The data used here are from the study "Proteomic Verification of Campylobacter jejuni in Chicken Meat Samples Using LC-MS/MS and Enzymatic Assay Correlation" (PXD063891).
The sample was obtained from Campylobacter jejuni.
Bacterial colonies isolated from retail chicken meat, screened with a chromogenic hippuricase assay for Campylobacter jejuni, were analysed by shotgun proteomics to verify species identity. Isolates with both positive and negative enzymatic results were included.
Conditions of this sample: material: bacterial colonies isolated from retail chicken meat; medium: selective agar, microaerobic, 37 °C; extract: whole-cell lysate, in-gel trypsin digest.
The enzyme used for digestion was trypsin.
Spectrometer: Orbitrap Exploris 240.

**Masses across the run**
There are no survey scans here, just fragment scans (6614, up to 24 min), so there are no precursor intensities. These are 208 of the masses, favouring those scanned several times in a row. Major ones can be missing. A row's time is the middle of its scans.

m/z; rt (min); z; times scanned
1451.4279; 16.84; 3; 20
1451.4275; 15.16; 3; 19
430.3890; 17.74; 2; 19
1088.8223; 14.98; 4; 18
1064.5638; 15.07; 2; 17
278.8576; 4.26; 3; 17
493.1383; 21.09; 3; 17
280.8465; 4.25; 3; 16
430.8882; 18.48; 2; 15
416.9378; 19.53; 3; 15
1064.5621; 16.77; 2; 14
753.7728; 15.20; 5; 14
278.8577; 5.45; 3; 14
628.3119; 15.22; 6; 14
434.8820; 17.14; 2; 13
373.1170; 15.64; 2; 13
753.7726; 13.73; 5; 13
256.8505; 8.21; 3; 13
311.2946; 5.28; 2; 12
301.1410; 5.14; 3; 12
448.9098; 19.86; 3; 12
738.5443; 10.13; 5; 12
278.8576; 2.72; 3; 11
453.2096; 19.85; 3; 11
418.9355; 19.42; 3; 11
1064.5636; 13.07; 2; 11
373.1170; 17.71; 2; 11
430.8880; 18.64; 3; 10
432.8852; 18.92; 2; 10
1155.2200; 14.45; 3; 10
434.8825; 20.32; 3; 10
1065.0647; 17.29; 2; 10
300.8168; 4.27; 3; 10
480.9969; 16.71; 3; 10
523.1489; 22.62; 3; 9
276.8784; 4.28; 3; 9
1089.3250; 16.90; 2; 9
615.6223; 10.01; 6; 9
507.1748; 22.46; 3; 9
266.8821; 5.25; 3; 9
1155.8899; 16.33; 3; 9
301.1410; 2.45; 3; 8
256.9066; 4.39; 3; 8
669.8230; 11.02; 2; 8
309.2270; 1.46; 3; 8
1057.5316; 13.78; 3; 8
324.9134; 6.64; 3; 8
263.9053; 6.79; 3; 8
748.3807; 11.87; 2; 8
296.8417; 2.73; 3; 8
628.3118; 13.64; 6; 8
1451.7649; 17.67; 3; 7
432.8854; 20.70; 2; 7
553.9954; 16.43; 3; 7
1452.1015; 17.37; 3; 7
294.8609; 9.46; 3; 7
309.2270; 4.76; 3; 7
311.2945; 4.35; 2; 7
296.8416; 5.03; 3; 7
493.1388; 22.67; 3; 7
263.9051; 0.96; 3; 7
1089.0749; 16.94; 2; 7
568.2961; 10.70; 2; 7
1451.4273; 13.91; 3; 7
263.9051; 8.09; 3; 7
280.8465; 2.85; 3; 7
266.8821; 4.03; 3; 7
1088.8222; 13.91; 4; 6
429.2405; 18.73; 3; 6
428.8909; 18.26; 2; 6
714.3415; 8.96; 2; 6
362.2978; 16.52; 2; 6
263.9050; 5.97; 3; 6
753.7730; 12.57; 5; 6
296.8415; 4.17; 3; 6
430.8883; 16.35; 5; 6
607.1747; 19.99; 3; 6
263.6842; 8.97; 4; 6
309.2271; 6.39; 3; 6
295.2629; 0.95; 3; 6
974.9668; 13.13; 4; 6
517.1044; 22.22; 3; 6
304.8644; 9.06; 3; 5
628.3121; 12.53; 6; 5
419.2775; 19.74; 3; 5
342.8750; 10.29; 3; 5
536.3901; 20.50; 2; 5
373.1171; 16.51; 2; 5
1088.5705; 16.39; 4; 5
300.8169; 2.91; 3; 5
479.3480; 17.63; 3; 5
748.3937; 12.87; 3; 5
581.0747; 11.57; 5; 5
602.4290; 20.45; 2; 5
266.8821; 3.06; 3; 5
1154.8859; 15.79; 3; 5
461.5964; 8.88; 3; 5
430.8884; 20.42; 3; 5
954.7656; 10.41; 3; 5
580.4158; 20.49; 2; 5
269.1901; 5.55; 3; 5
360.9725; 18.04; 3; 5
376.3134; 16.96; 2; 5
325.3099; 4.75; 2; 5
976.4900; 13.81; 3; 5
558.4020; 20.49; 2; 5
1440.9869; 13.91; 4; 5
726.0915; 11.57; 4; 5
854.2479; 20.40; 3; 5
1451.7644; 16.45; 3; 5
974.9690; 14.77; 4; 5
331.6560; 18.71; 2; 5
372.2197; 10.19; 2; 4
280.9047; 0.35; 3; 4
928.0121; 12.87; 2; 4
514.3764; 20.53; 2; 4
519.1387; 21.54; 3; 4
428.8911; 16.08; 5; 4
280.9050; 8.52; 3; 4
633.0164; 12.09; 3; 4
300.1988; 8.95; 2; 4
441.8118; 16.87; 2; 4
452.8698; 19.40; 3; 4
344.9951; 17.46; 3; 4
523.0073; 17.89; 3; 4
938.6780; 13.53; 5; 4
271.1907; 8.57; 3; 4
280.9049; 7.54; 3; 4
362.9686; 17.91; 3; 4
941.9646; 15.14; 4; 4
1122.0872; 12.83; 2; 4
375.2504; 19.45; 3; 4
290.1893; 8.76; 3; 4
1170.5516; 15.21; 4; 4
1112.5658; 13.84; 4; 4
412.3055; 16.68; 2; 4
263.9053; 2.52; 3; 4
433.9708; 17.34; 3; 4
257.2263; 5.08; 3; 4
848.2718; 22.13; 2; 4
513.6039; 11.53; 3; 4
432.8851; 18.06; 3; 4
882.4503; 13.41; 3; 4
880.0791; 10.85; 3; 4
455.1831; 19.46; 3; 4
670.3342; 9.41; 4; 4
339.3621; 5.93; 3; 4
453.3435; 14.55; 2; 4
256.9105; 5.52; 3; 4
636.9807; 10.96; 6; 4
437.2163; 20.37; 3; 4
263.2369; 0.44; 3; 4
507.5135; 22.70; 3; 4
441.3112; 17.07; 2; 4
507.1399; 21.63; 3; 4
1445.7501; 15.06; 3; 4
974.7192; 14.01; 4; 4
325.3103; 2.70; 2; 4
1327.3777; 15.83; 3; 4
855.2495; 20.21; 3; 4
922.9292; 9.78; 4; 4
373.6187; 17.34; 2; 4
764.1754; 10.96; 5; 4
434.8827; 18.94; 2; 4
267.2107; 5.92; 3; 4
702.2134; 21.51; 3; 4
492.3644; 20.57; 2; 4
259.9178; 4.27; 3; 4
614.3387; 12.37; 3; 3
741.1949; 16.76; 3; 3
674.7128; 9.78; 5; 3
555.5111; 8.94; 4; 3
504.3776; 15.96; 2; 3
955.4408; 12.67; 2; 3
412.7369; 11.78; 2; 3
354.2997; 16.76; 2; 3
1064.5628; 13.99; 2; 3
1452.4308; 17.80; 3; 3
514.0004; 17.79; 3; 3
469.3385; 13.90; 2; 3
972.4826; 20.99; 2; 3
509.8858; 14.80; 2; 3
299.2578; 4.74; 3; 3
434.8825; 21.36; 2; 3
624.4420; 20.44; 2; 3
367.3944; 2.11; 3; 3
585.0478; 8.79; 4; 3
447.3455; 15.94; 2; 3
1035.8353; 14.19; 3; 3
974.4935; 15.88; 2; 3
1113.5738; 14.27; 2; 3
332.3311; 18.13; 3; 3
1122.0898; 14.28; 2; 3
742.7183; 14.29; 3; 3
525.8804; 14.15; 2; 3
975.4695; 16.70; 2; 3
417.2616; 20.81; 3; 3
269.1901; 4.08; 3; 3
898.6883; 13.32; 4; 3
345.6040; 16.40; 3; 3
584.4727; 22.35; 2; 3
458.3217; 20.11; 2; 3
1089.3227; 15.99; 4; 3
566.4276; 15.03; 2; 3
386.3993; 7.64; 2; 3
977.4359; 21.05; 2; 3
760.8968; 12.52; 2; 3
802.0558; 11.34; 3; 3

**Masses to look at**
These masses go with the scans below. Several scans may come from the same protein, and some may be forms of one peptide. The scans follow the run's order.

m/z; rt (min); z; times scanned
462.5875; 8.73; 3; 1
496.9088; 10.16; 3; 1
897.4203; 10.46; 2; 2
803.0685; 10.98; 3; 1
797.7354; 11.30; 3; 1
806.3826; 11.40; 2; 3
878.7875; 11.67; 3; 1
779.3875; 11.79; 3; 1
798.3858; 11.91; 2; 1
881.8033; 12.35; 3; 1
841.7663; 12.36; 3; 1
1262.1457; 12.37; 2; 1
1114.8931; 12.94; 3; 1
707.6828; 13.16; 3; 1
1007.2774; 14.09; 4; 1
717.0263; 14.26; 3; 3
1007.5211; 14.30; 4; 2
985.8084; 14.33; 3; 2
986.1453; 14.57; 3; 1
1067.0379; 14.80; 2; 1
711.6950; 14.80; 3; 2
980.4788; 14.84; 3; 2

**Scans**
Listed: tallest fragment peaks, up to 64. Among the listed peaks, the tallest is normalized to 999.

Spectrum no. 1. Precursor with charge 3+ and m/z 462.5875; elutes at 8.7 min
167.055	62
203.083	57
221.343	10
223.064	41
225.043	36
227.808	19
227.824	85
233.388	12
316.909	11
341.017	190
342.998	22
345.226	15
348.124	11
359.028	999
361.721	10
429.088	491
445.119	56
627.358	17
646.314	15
Peptide call: DGRGIKIEGDIGR
Confidence: high, 90%
From: Flagellin (flaA, X2D087)
Ion assignments: y_3 345.226, b_7-H2O^2 361.721, b_6 627.358, y_6 646.314

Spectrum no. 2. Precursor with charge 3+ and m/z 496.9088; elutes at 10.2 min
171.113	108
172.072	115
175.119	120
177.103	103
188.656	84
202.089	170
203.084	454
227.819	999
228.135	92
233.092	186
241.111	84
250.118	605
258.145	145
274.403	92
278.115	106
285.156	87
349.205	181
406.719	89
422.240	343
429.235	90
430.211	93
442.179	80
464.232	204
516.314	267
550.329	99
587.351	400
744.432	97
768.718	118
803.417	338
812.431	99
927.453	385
Peptide call: NYNGIDDFKFQK
Confidence: very high, 99%
From: Flagellin (flaA, X2D087) (or a close relative)
Ion assignments: a_2 250.118, y_2-NH3 258.145, b_2 278.115, internal NGI 285.156, y_5^2 349.205, y_6^2 406.719, y_3 422.240, y_7^2 464.232, y_4 550.329, y_6 812.431, y_7 927.453

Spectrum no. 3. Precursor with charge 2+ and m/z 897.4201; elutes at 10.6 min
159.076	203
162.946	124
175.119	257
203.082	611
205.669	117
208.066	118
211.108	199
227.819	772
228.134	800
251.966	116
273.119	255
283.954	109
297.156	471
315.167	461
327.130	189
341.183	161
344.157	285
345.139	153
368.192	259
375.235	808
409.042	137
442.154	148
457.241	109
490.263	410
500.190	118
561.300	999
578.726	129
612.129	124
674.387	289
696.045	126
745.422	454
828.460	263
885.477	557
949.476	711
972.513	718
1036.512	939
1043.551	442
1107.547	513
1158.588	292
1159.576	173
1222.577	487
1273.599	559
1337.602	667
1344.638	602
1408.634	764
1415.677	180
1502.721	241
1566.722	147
Peptide call: INSAADDASGM[+15.9949]AIADSLR
Confidence: very high, 99%
From: Flagellin (flaA, X2D087) (or a close relative)
Ion assignments: internal SA 159.076, y_1 175.119, b_2-NH3 211.108, b_2 228.134, internal NSA 273.119, b_3-H2O 297.156, b_3 315.167, internal NSAA 344.157, internal SAAD 345.139, b_4-H2O 368.192, y_3 375.235, b_5 457.241, y_4 490.263, y_5 561.300, y_6 674.387, y_7 745.422, y_8-CH4SO 828.460, y_9-CH4SO 885.477, y_9 949.476, y_10-CH4SO 972.513, y_10 1036.512, y_11-CH4SO 1043.551, y_11 1107.547, y_12 1222.577, y_13-CH4SO 1273.599, y_13 1337.602, y_14-CH4SO 1344.638, y_14 1408.634, y_15-CH4SO 1415.677, y_16 1566.722

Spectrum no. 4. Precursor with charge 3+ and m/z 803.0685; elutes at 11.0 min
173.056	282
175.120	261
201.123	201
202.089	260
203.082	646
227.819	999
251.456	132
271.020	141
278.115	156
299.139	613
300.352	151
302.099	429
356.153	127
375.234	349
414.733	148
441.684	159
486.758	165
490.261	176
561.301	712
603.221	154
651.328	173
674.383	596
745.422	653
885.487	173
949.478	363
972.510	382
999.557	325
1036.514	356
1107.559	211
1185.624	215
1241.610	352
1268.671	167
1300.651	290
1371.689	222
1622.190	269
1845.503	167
Compared with scan 3, this peptide measures about 613.36 Da heavier. Shared peaks include scan 3's y_3, y_4, y_5, y_6, y_7, y_9, y_10 and y_11.
Peptide call: LSSGLRINSAADDASGM[+15.9949]AIADSLR
Confidence: very high, 99%
From: Flagellin (flaA, X2D087) (or a close relative)
Ion assignments: y_1 175.120, b_2 201.123, internal ADD 302.099, y_3 375.234, y_4 490.261, y_5 561.301, y_6 674.383, y_7 745.422, y_9 949.478, y_10-CH4SO 972.510, b_10 999.557, y_10 1036.514, y_11 1107.559, b_12 1185.624, b_13 1300.651, b_14 1371.689

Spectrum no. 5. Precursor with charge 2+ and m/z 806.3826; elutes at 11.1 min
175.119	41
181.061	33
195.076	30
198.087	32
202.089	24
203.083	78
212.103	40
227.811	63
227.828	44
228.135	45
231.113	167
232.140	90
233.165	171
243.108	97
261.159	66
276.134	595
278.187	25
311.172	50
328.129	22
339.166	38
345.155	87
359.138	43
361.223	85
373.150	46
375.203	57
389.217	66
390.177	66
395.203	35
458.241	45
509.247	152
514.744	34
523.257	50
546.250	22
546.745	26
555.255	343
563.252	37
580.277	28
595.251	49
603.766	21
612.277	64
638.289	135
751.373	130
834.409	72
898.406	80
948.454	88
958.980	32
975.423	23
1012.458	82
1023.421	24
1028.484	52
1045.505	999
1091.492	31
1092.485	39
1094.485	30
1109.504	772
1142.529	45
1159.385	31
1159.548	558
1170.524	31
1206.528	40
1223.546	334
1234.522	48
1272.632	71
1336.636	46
Peptide call: GAFINPNM[+15.9949]LENYGR
Confidence: very high, 99%
From: Flagellin (flaA, X2D087) (or a close relative)
Ion assignments: y_1 175.119, internal NP 212.103, internal IN 228.135, y_2 232.140, internal FI-CO 233.165, internal FI 261.159, b_3 276.134, internal PNM[+15.9949] 359.138, a_4 361.223, internal FIN 375.203, b_4 389.217, y_3 395.203, y_4 509.247, y_9-CH4SO^2 523.257, y_9-H2O^2 546.250, y_9-NH3^2 546.745, y_9^2 555.255, y_10-CH4SO^2 580.277, y_10-NH3^2 603.766, y_10^2 612.277, y_5 638.289, y_6 751.373, y_7-CH4SO 834.409, y_7 898.406, y_8-CH4SO 948.454, y_8 1012.458, y_9-CH4SO 1045.505, y_9-H2O 1091.492, y_9-NH3 1092.485, y_9 1109.504, y_10-CH4SO 1159.548, y_10-NH3 1206.528, y_10 1223.546, y_11-CH4SO 1272.632, y_11 1336.636

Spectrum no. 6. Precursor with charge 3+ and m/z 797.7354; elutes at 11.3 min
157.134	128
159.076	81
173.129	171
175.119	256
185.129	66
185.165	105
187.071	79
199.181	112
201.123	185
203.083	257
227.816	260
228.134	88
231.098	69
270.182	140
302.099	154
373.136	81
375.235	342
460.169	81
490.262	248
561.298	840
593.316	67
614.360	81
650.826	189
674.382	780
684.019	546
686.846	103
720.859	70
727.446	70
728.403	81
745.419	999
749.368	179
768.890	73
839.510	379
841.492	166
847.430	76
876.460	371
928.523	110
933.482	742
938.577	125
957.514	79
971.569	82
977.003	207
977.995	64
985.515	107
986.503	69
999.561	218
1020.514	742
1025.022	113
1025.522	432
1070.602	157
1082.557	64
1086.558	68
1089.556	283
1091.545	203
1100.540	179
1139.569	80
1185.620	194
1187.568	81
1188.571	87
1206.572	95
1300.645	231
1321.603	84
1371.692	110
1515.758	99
Against scan 4, the neutral mass is about 16.00 Da lighter. Recurring here: that scan's b_13, b_14, y_1, y_3, y_4, y_5, y_6 and y_7. Shifted by that mass: scan 4's y_9 to 933.482, y_10 to 1020.514, y_11 to 1091.545.
Peptide call: LSSGLRINSAADDASGMAIADSLR
Confidence: very high, 99%
From: Flagellin (flaA, X2D087) (or a close relative)
Ion assignments: internal AI-CO 157.134, internal SA 159.076, a_2 173.129, y_1 175.119, internal AI 185.129, internal AD 187.071, b_2 201.123, internal IN 228.134, internal ADD 302.099, internal AADD 373.136, y_3 375.235, y_4 490.262, y_5 561.298, b_12^2 593.316, b_6 614.360, b_13^2 650.826, y_6 674.382, b_15-H2O^2 720.859, b_7 727.446, y_7-NH3 728.403, y_7 745.419, b_16-H2O^2 749.368, b_8 841.492, y_8 876.460, b_9 928.523, y_9 933.482, a_10 971.569, b_10 999.561, y_10 1020.514, b_11 1070.602, y_11 1091.545, b_23-NH3^2 1100.540, y_23^2 1139.569, b_12 1185.620, y_12-H2O 1188.571, y_12 1206.572, b_13 1300.645, y_13 1321.603, b_14 1371.692, b_16 1515.758

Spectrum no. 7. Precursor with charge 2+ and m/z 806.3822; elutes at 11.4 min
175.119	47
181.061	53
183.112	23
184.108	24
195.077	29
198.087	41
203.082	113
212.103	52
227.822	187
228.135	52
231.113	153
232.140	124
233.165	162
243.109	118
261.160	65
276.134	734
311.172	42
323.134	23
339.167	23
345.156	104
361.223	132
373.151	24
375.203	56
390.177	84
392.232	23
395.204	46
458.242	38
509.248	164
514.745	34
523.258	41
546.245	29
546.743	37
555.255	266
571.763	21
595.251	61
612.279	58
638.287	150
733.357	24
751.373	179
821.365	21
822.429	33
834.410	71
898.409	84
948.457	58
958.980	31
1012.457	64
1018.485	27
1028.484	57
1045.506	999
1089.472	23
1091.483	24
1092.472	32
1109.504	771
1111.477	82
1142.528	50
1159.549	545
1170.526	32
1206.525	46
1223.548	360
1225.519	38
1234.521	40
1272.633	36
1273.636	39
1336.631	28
The same precursor as scan 5 and at about the same time. Shared peaks include scan 5's y_6, y_7, y_8, y_9, y_9^2, y_10, y_10^2 and y_11.
Peptide call: GAFINPNM[+15.9949]LENYGR
Confidence: very high, 99%
From: Flagellin (flaA, X2D087) (or a close relative)
Ion assignments: y_1 175.119, internal NP-CO 184.108, internal NP 212.103, internal IN 228.135, y_2 232.140, internal FI-CO 233.165, internal FI 261.160, b_3 276.134, internal FIN 375.203, y_3 395.204, y_4 509.248, y_9-CH4SO^2 523.258, y_9-H2O^2 546.245, y_9-NH3^2 546.743, y_9^2 555.255, y_10^2 612.279, y_5 638.287, y_6-H2O 733.357, y_6 751.373, y_7-CH4SO 834.410, y_7 898.409, y_8-CH4SO 948.457, y_8 1012.457, y_9-CH4SO 1045.506, y_9-NH3 1092.472, y_9 1109.504, y_10-CH4SO 1159.549, y_10-NH3 1206.525, y_10 1223.548, y_11-CH4SO 1272.633, y_11-CH4SO 13C 1273.636, y_11 1336.631

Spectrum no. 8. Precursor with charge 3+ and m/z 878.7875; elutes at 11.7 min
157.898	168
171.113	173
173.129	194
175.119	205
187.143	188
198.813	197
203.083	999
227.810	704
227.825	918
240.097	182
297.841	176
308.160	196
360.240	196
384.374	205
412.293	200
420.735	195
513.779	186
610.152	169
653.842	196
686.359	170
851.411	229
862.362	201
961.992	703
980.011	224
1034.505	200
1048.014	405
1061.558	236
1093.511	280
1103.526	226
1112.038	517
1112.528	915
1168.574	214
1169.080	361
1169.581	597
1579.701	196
Peptide call: GIKIEGDIGRGAFINPNMLENYGR
Confidence: low, 60%
Other contenders: anything else - low, 40%
From: Flagellin (flaA, X2D087), if the peptide is right
Ion assignments: b_2 171.113, y_1 175.119, b_4 412.293, y_9 1093.511, y_20-NH3^2 1103.526, y_20^2 1112.038, y_21^2 1168.574, y_21^2 13C 1169.080, y_21^2 13C2 1169.581

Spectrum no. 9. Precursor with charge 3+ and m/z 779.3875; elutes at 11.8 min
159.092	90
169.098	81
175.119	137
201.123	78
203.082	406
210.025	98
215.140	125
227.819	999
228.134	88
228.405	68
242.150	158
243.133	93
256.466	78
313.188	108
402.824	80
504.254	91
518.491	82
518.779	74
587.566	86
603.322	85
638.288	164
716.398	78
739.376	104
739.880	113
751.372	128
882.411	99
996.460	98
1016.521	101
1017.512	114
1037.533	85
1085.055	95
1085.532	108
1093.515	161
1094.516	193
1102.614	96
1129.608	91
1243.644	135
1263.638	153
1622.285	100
Compared with scan 5, this peptide measures about 724.39 Da heavier. Shared peaks include scan 5's y_1, y_5 and y_6.
Peptide call: IEGDIGRGAFINPNMLENYGR
Confidence: high, 90%
From: Flagellin (flaA, X2D087)
Ion assignments: y_1 175.119, a_2 215.140, b_2 243.133, y_5 638.288, y_6 751.372, y_7 882.411, y_8 996.460, b_10 1016.521, y_9 1093.515, y_9 13C 1094.516, b_11 1129.608, b_12 1243.644

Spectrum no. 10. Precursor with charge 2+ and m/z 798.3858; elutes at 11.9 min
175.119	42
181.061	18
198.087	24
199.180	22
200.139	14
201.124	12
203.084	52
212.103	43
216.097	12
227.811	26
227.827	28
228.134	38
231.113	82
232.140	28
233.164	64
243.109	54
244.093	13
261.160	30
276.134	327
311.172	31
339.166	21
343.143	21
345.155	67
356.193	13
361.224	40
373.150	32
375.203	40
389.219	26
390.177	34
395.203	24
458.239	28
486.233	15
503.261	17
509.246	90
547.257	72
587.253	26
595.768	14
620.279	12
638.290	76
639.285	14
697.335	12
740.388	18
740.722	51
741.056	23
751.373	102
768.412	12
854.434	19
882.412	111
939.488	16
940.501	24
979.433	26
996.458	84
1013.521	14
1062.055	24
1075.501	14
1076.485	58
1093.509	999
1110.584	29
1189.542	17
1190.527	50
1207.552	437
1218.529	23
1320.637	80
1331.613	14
Compared with scan 7, this peptide measures about 15.99 Da lighter. Shared peaks include that scan's b_3, y_1, y_2, y_3, y_4, y_5 and y_6. Shifted by that mass, divided by the ion's charge: scan 7's y_7 to 882.412, y_8 to 996.458, y_9 to 1093.509, y_9^2 to 547.257, y_10 to 1207.552.
Peptide call: GAFINPNMLENYGR
Confidence: very high, 99%
From: Flagellin (flaA, X2D087) (or a close relative)
Ion assignments: y_1 175.119, internal IN-CO 200.139, internal NP 212.103, internal EN-CO 216.097, internal IN 228.134, y_2 232.140, internal FI-CO 233.164, internal EN 244.093, internal FI 261.160, b_3 276.134, internal PNM 343.143, a_4 361.224, internal FIN 375.203, b_4 389.219, y_3 395.203, b_5-NH3 486.233, b_5 503.261, y_4 509.246, y_9^2 547.257, y_10-NH3^2 595.768, y_5-H2O 620.279, y_5 638.290, b_7-NH3 697.335, y_6 751.373, y_7 882.412, y_8-NH3 979.433, y_8 996.458, y_9-H2O 1075.501, y_9-NH3 1076.485, y_9 1093.509, y_10-H2O 1189.542, y_10-NH3 1190.527, y_10 1207.552, y_11 1320.637

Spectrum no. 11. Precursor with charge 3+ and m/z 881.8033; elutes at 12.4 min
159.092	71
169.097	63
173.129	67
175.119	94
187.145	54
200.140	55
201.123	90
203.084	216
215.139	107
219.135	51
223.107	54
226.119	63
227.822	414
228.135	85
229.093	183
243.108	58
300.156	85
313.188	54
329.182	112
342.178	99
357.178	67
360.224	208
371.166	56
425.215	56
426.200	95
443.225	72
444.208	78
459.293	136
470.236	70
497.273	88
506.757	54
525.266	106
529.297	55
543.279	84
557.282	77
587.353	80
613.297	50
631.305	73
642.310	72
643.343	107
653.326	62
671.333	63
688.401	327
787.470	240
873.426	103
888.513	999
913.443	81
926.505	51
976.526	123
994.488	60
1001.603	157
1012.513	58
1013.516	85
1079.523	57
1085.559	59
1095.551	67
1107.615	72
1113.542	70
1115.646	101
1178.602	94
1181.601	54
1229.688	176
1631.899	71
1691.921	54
Peptide call: ADIGSVQNQVTSTINNITVTQVNVK
Confidence: very high, 99%
From: Flagellin (flaA, X2D087)
Ion assignments: internal VT-CO 173.129, internal TI-CO 187.145, internal VQ-CO 200.140, internal VT 201.123, internal TI 215.139, internal VQ 228.135, internal NN 229.093, internal QN 243.108, b_3 300.156, internal VNV 313.188, a_4 329.182, internal VQN 342.178, b_4 357.178, y_3 360.224, internal QNQ 371.166, b_5-H2O 426.200, internal NQVT 443.225, b_5 444.208, y_4 459.293, internal VQNQ 470.236, b_6-H2O 525.266, b_6 543.279, y_5 587.353, a_7 643.343, b_7-H2O 653.326, b_7 671.333, y_6 688.401, y_7 787.470, y_8 888.513, b_9 913.443, b_10-H2O 994.488, y_9 1001.603, b_10 1012.513, b_11-H2O 1095.551, y_10 1115.646, y_11 1229.688, y_15 1631.899

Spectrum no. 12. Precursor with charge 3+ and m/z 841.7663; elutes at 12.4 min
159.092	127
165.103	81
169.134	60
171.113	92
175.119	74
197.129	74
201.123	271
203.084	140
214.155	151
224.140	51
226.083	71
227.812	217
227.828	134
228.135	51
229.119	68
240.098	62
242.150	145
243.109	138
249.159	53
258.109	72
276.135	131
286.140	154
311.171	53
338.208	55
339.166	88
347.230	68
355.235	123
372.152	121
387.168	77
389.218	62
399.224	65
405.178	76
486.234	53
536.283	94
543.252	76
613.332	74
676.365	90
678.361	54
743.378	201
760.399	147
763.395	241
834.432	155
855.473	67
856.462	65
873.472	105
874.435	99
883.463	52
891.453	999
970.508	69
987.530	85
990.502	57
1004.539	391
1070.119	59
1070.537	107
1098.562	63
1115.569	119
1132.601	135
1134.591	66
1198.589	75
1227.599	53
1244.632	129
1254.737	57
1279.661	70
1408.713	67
Peptide call: QLLSGNFINQEFQIGASSNQTVK
Confidence: very high, 99%
From: Flagellin (flaA, X2D087)
Ion assignments: internal IG 171.113, internal LS 201.123, a_2 214.155, b_2-H2O 224.140, internal IN 228.135, internal QE-H2O 240.098, b_2 242.150, internal NQ 243.109, internal QE 258.109, internal FQ 276.135, b_3-NH3 338.208, y_3 347.230, b_3 355.235, internal NQE 372.152, internal QEF-H2O 387.168, internal FQI 389.218, internal QEF 405.178, b_6 613.332, y_6 676.365, b_7-NH3 743.378, b_7 760.399, y_7 763.395, y_8 834.432, b_8-H2O 855.473, b_8-NH3 856.462, y_9-NH3 874.435, y_9 891.453, b_9-NH3 970.508, b_9 987.530, y_10 1004.539, b_10-NH3 1098.562, y_11 1132.601, b_11-NH3 1227.599, b_11 1244.632, y_12 1279.661, y_13 1408.713

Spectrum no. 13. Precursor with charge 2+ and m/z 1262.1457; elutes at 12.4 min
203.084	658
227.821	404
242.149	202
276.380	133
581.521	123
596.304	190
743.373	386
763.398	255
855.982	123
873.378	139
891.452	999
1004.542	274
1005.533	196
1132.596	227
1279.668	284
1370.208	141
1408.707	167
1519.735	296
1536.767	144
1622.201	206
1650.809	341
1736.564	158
Same neutral mass as scan 12, at another charge and at about the same time. Recurring here: that scan's b_2, y_7, y_9, y_10, y_11, y_12 and y_13.
Peptide call: QLLSGNFINQEFQIGASSNQTVK
Confidence: high, 90%
From: Flagellin (flaA, X2D087)
Ion assignments: b_2 242.149, b_6-NH3 596.304, b_7-NH3 743.373, y_7 763.398, y_9 891.452, y_10 1004.542, y_11 1132.596, y_12 1279.668, y_13 1408.707, b_13 1519.735, y_14 1536.767, y_15 1650.809

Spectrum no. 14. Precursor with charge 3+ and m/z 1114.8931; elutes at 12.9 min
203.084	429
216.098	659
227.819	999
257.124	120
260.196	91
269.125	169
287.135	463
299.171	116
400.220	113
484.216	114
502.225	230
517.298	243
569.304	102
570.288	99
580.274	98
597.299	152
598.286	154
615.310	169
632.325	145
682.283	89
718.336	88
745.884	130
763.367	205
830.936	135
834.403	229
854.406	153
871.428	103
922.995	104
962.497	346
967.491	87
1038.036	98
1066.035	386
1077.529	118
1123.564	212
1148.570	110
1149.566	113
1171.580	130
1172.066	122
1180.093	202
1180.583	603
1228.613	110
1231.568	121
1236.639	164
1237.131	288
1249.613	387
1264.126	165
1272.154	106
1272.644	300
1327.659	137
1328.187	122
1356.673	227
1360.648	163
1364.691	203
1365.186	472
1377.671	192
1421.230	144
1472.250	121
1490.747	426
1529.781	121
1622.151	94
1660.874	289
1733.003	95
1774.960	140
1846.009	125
Peptide call: SQANTLGQAINNGNDALGILQTADKAMDEQLK
Confidence: very high, 99%
From: Flagellin (flaA, X2D087)
Ion assignments: internal AM 203.084, b_2 216.098, internal GQA 257.124, y_2 260.196, b_3-H2O 269.125, b_3 287.135, internal LGQ 299.171, internal ANTL 400.220, b_5-H2O 484.216, b_5 502.225, y_4 517.298, b_6-H2O 597.299, b_6-NH3 598.286, b_6 615.310, y_5 632.325, y_13^2 745.884, y_6 763.367, y_15^2 830.936, y_7 834.403, b_9-NH3 854.406, b_9 871.428, y_17^2 922.995, y_8 962.497, b_10-NH3 967.491, y_20^2 1066.035, y_9 1077.529, y_10 1148.570, y_10 13C 1149.566, y_22-NH3^2 1171.580, y_22^2 1180.093, y_23^2 1236.639, y_23^2 13C 1237.131, y_11 1249.613, y_24^2 1272.154, y_25-NH3^2 1327.659, y_12-NH3 1360.648, y_26^2 1364.691, y_26^2 13C 1365.186, y_12 1377.671, y_27^2 1421.230, y_13 1490.747, y_15 1660.874

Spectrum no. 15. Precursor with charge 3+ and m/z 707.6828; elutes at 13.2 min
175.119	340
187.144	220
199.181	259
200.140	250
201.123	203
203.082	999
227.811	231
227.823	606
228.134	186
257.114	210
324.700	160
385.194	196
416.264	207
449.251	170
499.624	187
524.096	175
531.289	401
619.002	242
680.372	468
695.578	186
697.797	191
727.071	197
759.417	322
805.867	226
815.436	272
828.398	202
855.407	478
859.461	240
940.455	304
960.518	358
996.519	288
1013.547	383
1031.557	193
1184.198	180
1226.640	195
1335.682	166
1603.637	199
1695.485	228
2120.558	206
Peptide call: GAMAVMDIAETATTNLDQIR
Confidence: high, 90%
From: a variant or close relative of Flagellin (flaA, X2D087)
Ion assignments: y_1 175.119, y_3 416.264, y_4 531.289, y_7 859.461, y_8 960.518, y_9-H2O 1013.547, y_9 1031.557

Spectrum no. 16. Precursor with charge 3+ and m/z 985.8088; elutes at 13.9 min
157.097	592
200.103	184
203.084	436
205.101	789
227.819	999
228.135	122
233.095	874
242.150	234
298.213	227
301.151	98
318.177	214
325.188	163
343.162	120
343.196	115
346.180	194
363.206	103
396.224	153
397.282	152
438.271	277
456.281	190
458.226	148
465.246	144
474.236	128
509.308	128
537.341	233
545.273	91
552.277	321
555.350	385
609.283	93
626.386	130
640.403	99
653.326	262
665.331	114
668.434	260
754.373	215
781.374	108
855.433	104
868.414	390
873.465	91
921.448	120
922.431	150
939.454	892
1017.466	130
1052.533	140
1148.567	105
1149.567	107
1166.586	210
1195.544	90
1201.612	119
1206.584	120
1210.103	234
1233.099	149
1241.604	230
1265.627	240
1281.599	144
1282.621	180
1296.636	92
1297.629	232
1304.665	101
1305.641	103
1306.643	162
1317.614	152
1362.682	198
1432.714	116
Peptide call: TMLQADINRLM[+15.9949]EELDNIANTTSFNGK
Confidence: very high, 99%
From: Flagellin (flaA, X2D087) (or a close relative)
Ion assignments: internal QA 200.103, a_2 205.101, internal IN 228.135, b_2 233.095, internal LQ 242.150, y_3-NH3 301.151, y_3 318.177, internal DIN 343.162, b_3 346.180, y_4 465.246, b_4 474.236, b_5 545.273, y_5 552.277, y_6 653.326, y_7 754.373, b_13^2 781.374, y_8 868.414, y_9-H2O 921.448, y_9-NH3 922.431, y_9 939.454, y_10 1052.533, y_20^2 1148.567, y_11-NH3 1149.567, y_11 1166.586, y_22-NH3^2 1233.099, y_22^2 1241.604, y_12 1281.599, y_23-H2O^2 1296.636, y_23^2 1305.641, b_12 1432.714

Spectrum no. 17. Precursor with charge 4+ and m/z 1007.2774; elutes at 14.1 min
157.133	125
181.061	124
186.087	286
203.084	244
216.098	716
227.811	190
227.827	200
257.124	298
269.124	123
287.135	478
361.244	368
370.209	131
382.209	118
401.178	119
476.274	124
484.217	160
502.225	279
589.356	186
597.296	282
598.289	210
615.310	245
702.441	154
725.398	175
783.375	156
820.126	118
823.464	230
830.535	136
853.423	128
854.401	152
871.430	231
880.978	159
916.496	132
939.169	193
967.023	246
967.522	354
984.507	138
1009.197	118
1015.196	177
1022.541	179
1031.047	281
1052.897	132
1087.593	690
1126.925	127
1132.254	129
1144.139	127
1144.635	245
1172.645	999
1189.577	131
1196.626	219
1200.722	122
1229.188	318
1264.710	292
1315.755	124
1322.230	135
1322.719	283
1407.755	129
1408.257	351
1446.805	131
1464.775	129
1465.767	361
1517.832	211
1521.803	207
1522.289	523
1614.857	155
Compared with scan 14, the neutral mass is about 683.42 Da heavier. Shared peaks include scan 14's b_2, b_3, b_5, b_6 and b_9. Moved by the same mass, divided by the ion's charge: that scan's y_4 to 1200.722 (y_10 here), y_5 to 1315.755 (y_11 here), y_6 to 1446.805 (y_12 here), y_7 to 1517.832 (y_13 here), y_13^2 to 1087.593 (y_19^2 here).
Peptide call: SQANTLGQAINNGNDALGILQTADKAMDEQLKILDTIK
Confidence: very high, 99%
From: Flagellin (flaA, X2D087)
Ion assignments: internal AN 186.087, internal AM 203.084, b_2 216.098, internal GQA 257.124, b_3-H2O 269.124, b_3 287.135, y_3 361.244, internal LGQA 370.209, b_4 401.178, y_4 476.274, b_5-H2O 484.217, b_5 502.225, y_5 589.356, b_6-H2O 597.296, b_6-NH3 598.289, b_6 615.310, y_6 702.441, y_19^3 725.398, y_14^2 823.464, y_7 830.535, b_9-H2O 853.423, b_9-NH3 854.401, b_9 871.430, y_15^2 880.978, y_16^2 916.496, y_17^2 967.023, y_17^2 13C 967.522, b_10 984.507, y_18-NH3^2 1022.541, y_18^2 1031.047, y_19^2 1087.593, y_20^2 1144.139, y_20^2 13C 1144.635, y_21^2 1172.645, y_10 1200.722, y_22^2 1229.188, y_23^2 1264.710, y_11 1315.755, y_24^2 1322.230, y_26^2 1407.755, y_26^2 13C 1408.257, y_12 1446.805, y_27^2 1464.775, y_13 1517.832, y_28^2 1521.803

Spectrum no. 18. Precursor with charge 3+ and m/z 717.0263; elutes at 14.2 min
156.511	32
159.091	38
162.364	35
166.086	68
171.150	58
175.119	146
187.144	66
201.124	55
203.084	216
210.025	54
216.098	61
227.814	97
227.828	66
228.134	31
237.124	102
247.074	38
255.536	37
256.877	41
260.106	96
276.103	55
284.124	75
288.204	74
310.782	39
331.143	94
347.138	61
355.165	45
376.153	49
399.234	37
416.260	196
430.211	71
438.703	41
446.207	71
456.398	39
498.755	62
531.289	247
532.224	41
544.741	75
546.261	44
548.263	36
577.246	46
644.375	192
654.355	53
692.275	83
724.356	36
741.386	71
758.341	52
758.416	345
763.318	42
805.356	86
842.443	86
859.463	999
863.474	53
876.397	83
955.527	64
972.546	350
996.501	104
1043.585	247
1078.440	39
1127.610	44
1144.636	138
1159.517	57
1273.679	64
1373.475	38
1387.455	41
Peptide call: GAMAVM[+15.9949]DIAETAITNLDQIR
Confidence: low, 60%
Other contenders: GAM[+15.9949]AVMDIAETAITNLDQIR - low, 40%
The site of the modification is ambiguous.
From: Flagellin (flaA, X2D087) (or a close relative)
Ion assignments (first sequence): y_1 175.119, internal AM 203.084, internal TN 216.098, internal NL 228.134, b_3 260.106, y_2 288.204, b_4 331.143, internal M[+15.9949]DI 376.153, y_3-NH3 399.234, y_3 416.260, b_5 430.211, y_4 531.289, b_6 577.246, y_5 644.375, b_7 692.275, y_6-NH3 741.386, y_6 758.416, b_8 805.356, y_7-NH3 842.443, y_7 859.463, b_9 876.397, y_8-NH3 955.527, y_8 972.546, y_9 1043.585, y_10-NH3 1127.610, y_10 1144.636, b_12-H2O 1159.517, y_11 1273.679

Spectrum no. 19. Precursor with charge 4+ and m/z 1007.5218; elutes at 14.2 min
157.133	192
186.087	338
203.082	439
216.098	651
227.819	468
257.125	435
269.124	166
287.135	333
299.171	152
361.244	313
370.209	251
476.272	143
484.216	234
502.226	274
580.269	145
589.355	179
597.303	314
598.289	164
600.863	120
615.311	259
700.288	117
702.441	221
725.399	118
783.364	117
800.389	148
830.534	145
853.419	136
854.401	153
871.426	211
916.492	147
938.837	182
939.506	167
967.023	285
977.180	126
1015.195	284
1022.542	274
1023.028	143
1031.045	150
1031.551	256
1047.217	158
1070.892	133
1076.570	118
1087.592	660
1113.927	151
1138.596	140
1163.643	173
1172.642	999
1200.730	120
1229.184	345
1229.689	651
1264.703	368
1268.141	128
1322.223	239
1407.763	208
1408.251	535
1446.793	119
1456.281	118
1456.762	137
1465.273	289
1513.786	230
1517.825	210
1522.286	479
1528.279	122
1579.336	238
Relative to scan 17, the neutral mass is about 0.98 Da heavier. Recurring here: that scan's y_18^2, y_19^2, y_19^3, y_21^2, y_22^2, y_23^2, y_24^2 and y_26^2. Shifted by that mass, divided by the ion's charge: scan 17's y_27^2 to 1465.273, y_28^2 to 1522.286.
Peptide call: SQANTLGQAINN[+0.9840]GNDALGILQTADKAMDEQLKILDTIK
Confidence: moderate, 80%
Other contenders: SQANTLGQAINNGN[+0.9840]DALGILQTADKAMDEQLKILDTIK - very low, 10%; SQANTLGQAIN[+0.9840]NGNDALGILQTADKAMDEQLKILDTIK - very low, 5%
The site of the modification is ambiguous.
From: Flagellin (flaA, X2D087)
Ion assignments (first sequence): internal AN 186.087, b_2 216.098, internal GQA 257.125, b_3-H2O 269.124, b_3 287.135, internal LGQ 299.171, y_3 361.244, internal LGQA 370.209, y_4 476.272, b_5-H2O 484.216, b_5 502.226, y_5 589.355, b_6-H2O 597.303, b_6-NH3 598.289, y_10^2 600.863, b_6 615.311, y_6 702.441, y_19^3 725.399, b_8-NH3 783.364, b_8 800.389, y_7 830.534, b_9-H2O 853.419, b_9-NH3 854.401, b_9 871.426, y_16^2 916.492, y_26^3 938.837, y_17^2 967.023, y_27^3 977.180, y_28^3 1015.195, y_18-NH3^2 1022.542, y_18^2 1031.045, y_18^2 13C 1031.551, y_30^3 1076.570, y_19^2 1087.592, y_21-H2O^2 1163.643, y_21^2 1172.642, y_10 1200.730, y_22^2 1229.184, y_22^2 13C 1229.689, y_23^2 1264.703, y_24^2 1322.223, y_26^2 1407.763, y_12 1446.793, y_27-H2O^2 1456.281, y_27-NH3^2 1456.762, y_27^2 1465.273, y_28-NH3^2 1513.786, y_13 1517.825, y_28^2 1522.286

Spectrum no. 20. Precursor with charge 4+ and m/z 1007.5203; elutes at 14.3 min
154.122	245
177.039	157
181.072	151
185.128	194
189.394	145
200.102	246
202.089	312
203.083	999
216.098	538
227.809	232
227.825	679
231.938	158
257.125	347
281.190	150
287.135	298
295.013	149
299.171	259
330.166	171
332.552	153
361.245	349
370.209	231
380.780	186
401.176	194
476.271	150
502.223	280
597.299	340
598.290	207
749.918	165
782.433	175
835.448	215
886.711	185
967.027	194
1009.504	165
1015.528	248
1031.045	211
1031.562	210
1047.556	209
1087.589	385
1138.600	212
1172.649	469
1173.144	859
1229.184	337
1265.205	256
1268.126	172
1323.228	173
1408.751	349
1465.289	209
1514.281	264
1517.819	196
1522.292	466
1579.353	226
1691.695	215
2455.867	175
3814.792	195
Compared with scan 17, the neutral mass is about 0.97 Da heavier. Recurring here: that scan's y_3, y_4, y_13, y_17^2, y_18^2, y_19^2, y_21^2 and y_22^2. Shifted by that mass, divided by the ion's charge: that scan's y_27^2 to 1465.289, y_28^2 to 1522.292.
Peptide call: SQANTLGQAINN[+0.9840]GNDALGILQTADKAMDEQLKILDTIK
Confidence: moderate, 65%
Other contenders: SQANTLGQAIN[+0.9840]NGNDALGILQTADKAMDEQLKILDTIK - very low, 10%; SQANTLGQAINNGN[+0.9840]DALGILQTADKAMDEQLKILDTIK - very low, 10%; anything else - very low, 15%
From: Flagellin (flaA, X2D087)
Ion assignments (first sequence): b_2 216.098, internal GQA 257.125, b_3 287.135, internal LGQ 299.171, internal LDT 330.166, y_3 361.245, internal LGQA 370.209, b_4 401.176, y_4 476.271, b_5 502.223, b_6-H2O 597.299, b_6-NH3 598.290, y_17^2 967.027, y_18^2 1031.045, y_19^2 1087.589, y_21^2 1172.649, y_21^2 13C 1173.144, y_22^2 1229.184, y_27^2 1465.289, y_13 1517.819, y_28^2 1522.292

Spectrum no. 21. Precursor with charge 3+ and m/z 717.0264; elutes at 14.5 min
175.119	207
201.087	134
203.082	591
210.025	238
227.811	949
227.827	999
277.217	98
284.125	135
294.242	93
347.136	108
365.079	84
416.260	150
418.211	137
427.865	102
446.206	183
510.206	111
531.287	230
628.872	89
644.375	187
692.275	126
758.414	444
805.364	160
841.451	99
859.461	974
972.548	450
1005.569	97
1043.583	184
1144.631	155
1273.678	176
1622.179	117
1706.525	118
Peptide call: GAM[+15.9949]AVMDIAETAITNLDQIR
Confidence: very high, 98%
From: Flagellin (flaA, X2D087) (or a close relative)
Ion assignments: y_1 175.119, internal AE 201.087, b_4 347.136, y_3 416.260, a_5 418.211, b_5 446.206, y_4 531.287, y_5 644.375, b_7 692.275, y_6 758.414, b_8 805.364, y_7-H2O 841.451, y_7 859.461, y_8 972.548, y_9 1043.583, y_10 1144.631, y_11 1273.678

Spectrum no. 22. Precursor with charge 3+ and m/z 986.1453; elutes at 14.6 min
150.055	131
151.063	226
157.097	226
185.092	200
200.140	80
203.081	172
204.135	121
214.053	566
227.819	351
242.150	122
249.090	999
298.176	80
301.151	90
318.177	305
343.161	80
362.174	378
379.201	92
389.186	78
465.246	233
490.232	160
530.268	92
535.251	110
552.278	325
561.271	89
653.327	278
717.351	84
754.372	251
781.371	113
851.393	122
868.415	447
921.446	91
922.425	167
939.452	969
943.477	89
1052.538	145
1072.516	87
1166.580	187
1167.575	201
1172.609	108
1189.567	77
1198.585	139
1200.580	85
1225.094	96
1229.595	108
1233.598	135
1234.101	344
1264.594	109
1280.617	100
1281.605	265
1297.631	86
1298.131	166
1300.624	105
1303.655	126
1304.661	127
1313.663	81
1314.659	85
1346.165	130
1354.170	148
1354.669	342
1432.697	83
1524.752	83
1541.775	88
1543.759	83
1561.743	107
Peptide call: TM[+15.9949]LQADINRLMEELDNIANTTSFNGK at M+1
Confidence: very high, 99%
From: Flagellin (flaA, X2D087) (or a close relative)
Ion assignments: b_2-CH4SO 185.092, y_2 204.135, internal LQ 242.150, b_2 249.090, b_3-CH4SO 298.176, y_3-NH3 301.151, y_3 318.177, internal DIN 343.161, b_3 362.174, internal M[+15.9949]LQ 389.186, y_4 465.246, b_4 490.232, b_9^2 530.268, y_5-NH3 535.251, y_5 552.278, b_5 561.271, y_6 653.327, y_7 754.372, b_13^2 781.371, y_8-NH3 851.393, y_8 868.415, y_9-H2O 921.446, y_9-NH3 922.425, y_9 939.452, y_10 1052.538, y_11 1166.580, y_11 13C 1167.575, b_10 1172.609, y_21-NH3^2 1189.567, y_22-NH3^2 1225.094, y_22^2 1233.598, y_22^2 13C 1234.101, y_12 1281.605, y_23^2 1297.631, y_23^2 13C 1298.131, b_11 1303.655, b_11 13C 1304.661, y_24^2 1354.170, y_24^2 13C 1354.669, b_12 1432.697, b_13 1561.743

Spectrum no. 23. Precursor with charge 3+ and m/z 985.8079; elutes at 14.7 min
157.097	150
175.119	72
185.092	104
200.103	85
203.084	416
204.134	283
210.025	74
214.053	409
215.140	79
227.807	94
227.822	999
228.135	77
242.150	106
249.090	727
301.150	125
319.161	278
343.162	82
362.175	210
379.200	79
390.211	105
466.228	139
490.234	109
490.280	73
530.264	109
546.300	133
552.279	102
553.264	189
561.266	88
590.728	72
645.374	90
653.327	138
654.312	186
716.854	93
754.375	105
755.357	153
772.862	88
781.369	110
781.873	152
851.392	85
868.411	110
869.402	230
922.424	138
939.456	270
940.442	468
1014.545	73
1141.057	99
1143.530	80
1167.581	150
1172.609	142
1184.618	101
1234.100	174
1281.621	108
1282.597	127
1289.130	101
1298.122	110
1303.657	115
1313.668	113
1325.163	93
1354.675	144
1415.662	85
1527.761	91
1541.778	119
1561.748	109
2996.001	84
Same precursor as scan 16. A modification may sit on another residue here, which would move the fragments between the two sites. Shared peaks include scan 16's b_13^2, y_5, y_6, y_7, y_8, y_9 and y_12.
Peptide call: TM[+15.9949]LQADINRLMEELDNIANTTSFNGK
Confidence: very high, 99%
From: Flagellin (flaA, X2D087) (or a close relative)
Ion assignments: b_2-CH4SO 185.092, internal QA 200.103, y_2 204.134, internal IN 228.135, internal LQ 242.150, b_2 249.090, y_3-NH3 301.150, internal DIN 343.162, b_3 362.175, b_4 490.234, b_9^2 530.264, y_5 552.279, b_5 561.266, y_6 653.327, b_12^2 716.854, y_7 754.375, b_13-NH3^2 772.862, b_13^2 781.369, b_13^2 13C 781.873, y_8-NH3 851.392, y_8 868.411, y_9-NH3 922.424, y_9 939.456, y_17-NH3^2 940.442, b_20-NH3^2 1143.530, b_10 1172.609, y_12 1281.621, y_23-NH3^2 1289.130, b_11 1303.657, b_12-NH3 1415.662, b_13 1561.748

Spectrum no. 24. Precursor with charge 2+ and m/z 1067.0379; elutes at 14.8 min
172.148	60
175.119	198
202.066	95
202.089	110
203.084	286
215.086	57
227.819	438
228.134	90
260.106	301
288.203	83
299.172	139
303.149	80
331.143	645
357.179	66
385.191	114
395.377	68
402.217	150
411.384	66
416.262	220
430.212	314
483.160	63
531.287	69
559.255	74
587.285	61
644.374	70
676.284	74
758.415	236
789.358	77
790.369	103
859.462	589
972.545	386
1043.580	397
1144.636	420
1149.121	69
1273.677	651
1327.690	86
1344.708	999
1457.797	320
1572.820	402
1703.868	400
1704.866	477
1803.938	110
Relative to scan 21, this peptide measures about 16.00 Da lighter. Recurring here: that scan's y_4, y_5, y_6, y_7, y_8, y_9, y_10 and y_11. Shifted by that mass: that scan's b_4 to 331.143, b_5 to 430.212, b_7 to 676.284, b_8 to 789.358.
Peptide call: GAMAVMDIAETAITNLDQIR
Confidence: very high, 99%
From: Flagellin (flaA, X2D087) (or a close relative)
Ion assignments: y_1 175.119, internal AM 203.084, internal NL 228.134, b_3 260.106, y_2 288.203, a_4 303.149, b_4 331.143, internal LDQ 357.179, a_5 402.217, y_3 416.262, b_5 430.212, y_4 531.287, y_5 644.374, b_7 676.284, y_6 758.415, b_8 789.358, y_7 859.462, y_8 972.545, y_9 1043.580, y_10 1144.636, y_11 1273.677, y_12-NH3 1327.690, y_12 1344.708, y_13 1457.797, y_14 1572.820, y_15 1703.868, y_15 13C 1704.866

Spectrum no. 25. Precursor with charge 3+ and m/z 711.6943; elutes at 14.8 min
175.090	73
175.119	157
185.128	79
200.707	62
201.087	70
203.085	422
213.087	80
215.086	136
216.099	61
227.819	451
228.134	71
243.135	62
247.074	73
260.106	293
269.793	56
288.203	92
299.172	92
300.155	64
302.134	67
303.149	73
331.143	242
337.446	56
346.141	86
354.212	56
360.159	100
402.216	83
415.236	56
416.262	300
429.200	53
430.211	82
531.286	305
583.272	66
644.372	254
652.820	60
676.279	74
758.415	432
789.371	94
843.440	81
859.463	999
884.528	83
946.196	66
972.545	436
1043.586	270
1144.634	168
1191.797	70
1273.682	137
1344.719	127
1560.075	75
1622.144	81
Same neutral mass as scan 24, in a different charge state and at about the same time. Shared peaks include scan 24's y_5, y_6, y_7, y_8, y_9, y_10, y_11 and y_12.
Peptide call: GAMAVMDIAETAITNLDQIR
Confidence: very high, 99%
From: Flagellin (flaA, X2D087) (or a close relative)
Ion assignments: internal AM-CO 175.090, y_1 175.119, internal IA 185.128, internal AE 201.087, internal AM 203.085, internal TN 216.099, internal NL 228.134, internal MD 247.074, b_3 260.106, y_2 288.203, internal DIA 300.155, internal AET 302.134, a_4 303.149, b_4 331.143, internal VMD 346.141, internal MDI 360.159, a_5 402.216, y_3 416.262, internal DIAE 429.200, b_5 430.211, y_4 531.286, y_5 644.372, b_7 676.279, y_6 758.415, b_8 789.371, y_7 859.463, y_8 972.545, y_9 1043.586, y_10 1144.634, y_11 1273.682, y_12 1344.719

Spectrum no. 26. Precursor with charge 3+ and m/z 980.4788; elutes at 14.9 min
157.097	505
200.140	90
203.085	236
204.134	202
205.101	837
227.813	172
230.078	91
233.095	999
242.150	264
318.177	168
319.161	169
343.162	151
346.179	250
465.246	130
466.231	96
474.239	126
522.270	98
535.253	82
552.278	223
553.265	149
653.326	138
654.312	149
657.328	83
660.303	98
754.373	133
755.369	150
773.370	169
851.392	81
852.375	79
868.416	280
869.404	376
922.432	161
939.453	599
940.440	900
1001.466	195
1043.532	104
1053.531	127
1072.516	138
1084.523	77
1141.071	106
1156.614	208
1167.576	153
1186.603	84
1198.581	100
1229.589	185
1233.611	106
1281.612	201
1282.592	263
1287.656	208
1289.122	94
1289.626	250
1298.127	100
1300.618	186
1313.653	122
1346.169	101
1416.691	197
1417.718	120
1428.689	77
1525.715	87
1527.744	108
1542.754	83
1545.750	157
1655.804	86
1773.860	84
Relative to scan 23, the neutral mass is about 15.99 Da lighter. The peaks in common include that scan's y_2, y_5, y_6, y_7, y_8, y_9 and y_12. Shifted by that mass, divided by the ion's charge: scan 23's b_2 to 233.095, b_3 to 346.179, b_4 to 474.239, b_9^2 to 522.270, b_10 to 1156.614.
Peptide call: TMLQADINRLMEELDNIANTTSFNGK
Confidence: very high, 99%
From: Flagellin (flaA, X2D087) (or a close relative)
Ion assignments: y_2 204.134, a_2 205.101, internal DN 230.078, b_2 233.095, internal LQ 242.150, y_3 318.177, internal DIN 343.162, b_3 346.179, y_4 465.246, b_4 474.239, b_9^2 522.270, y_5-NH3 535.253, y_5 552.278, y_6 653.326, b_6 660.303, y_7 754.373, b_13^2 773.370, y_8-NH3 851.392, y_8 868.416, y_9-NH3 922.432, y_9 939.453, y_17-NH3^2 940.440, b_9 1043.532, b_19-H2O^2 1084.523, b_10 1156.614, b_22-NH3^2 1229.589, y_22^2 1233.611, y_12 1281.612, b_11 1287.656, y_23-NH3^2 1289.122, y_23-NH3^2 13C 1289.626, b_12 1416.691, b_13-H2O 1527.744, b_13 1545.750, b_15 1773.860

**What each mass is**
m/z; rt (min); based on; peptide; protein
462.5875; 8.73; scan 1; DGRGIKIEGDIGR; flaA
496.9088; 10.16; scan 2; NYNGIDDFKFQK; flaA (or a close relative)
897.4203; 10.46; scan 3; INSAADDASGM[+15.9949]AIADSLR; flaA (or a close relative)
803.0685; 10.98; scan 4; LSSGLRINSAADDASGM[+15.9949]AIADSLR; flaA (or a close relative)
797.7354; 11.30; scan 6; LSSGLRINSAADDASGMAIADSLR; flaA (or a close relative)
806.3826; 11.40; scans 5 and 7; GAFINPNM[+15.9949]LENYGR; flaA (or a close relative)
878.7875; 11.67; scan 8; GIKIEGDIGRGAFINPNMLENYGR (uncertain); flaA, if the peptide is right
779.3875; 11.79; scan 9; IEGDIGRGAFINPNMLENYGR; flaA
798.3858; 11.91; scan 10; GAFINPNMLENYGR; flaA (or a close relative)
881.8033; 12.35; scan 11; ADIGSVQNQVTSTINNITVTQVNVK; flaA
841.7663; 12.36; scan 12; QLLSGNFINQEFQIGASSNQTVK; flaA
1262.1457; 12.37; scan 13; QLLSGNFINQEFQIGASSNQTVK; flaA
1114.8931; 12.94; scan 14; SQANTLGQAINNGNDALGILQTADKAMDEQLK; flaA
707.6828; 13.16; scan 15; GAMAVMDIAETATTNLDQIR; a variant or close relative of flaA
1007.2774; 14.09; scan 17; SQANTLGQAINNGNDALGILQTADKAMDEQLKILDTIK; flaA
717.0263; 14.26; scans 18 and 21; GAM[+15.9949]AVMDIAETAITNLDQIR; flaA (or a close relative)
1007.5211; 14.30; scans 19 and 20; SQANTLGQAINN[+0.9840]GNDALGILQTADKAMDEQLKILDTIK (site uncertain); flaA
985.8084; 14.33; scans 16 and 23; TMLQADINRLM[+15.9949]EELDNIANTTSFNGK; flaA (or a close relative)
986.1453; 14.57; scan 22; TM[+15.9949]LQADINRLMEELDNIANTTSFNGK at M+1; flaA (or a close relative)
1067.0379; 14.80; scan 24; GAMAVMDIAETAITNLDQIR; flaA (or a close relative)
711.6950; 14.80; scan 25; GAMAVMDIAETAITNLDQIR; flaA (or a close relative)
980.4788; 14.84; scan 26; TMLQADINRLMEELDNIANTTSFNGK; flaA (or a close relative)

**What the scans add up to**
- Scans 1, 2, 3, 4, 5, 6, 7, 9, 10, 11, 12, 13, 14, 15, 16, 17, 18, 19, 20, 21, 22, 23, 24, 25 and 26: 13 peptides of Flagellin (flaA, X2D087) or of its close relatives. Scan 8 may belong here too.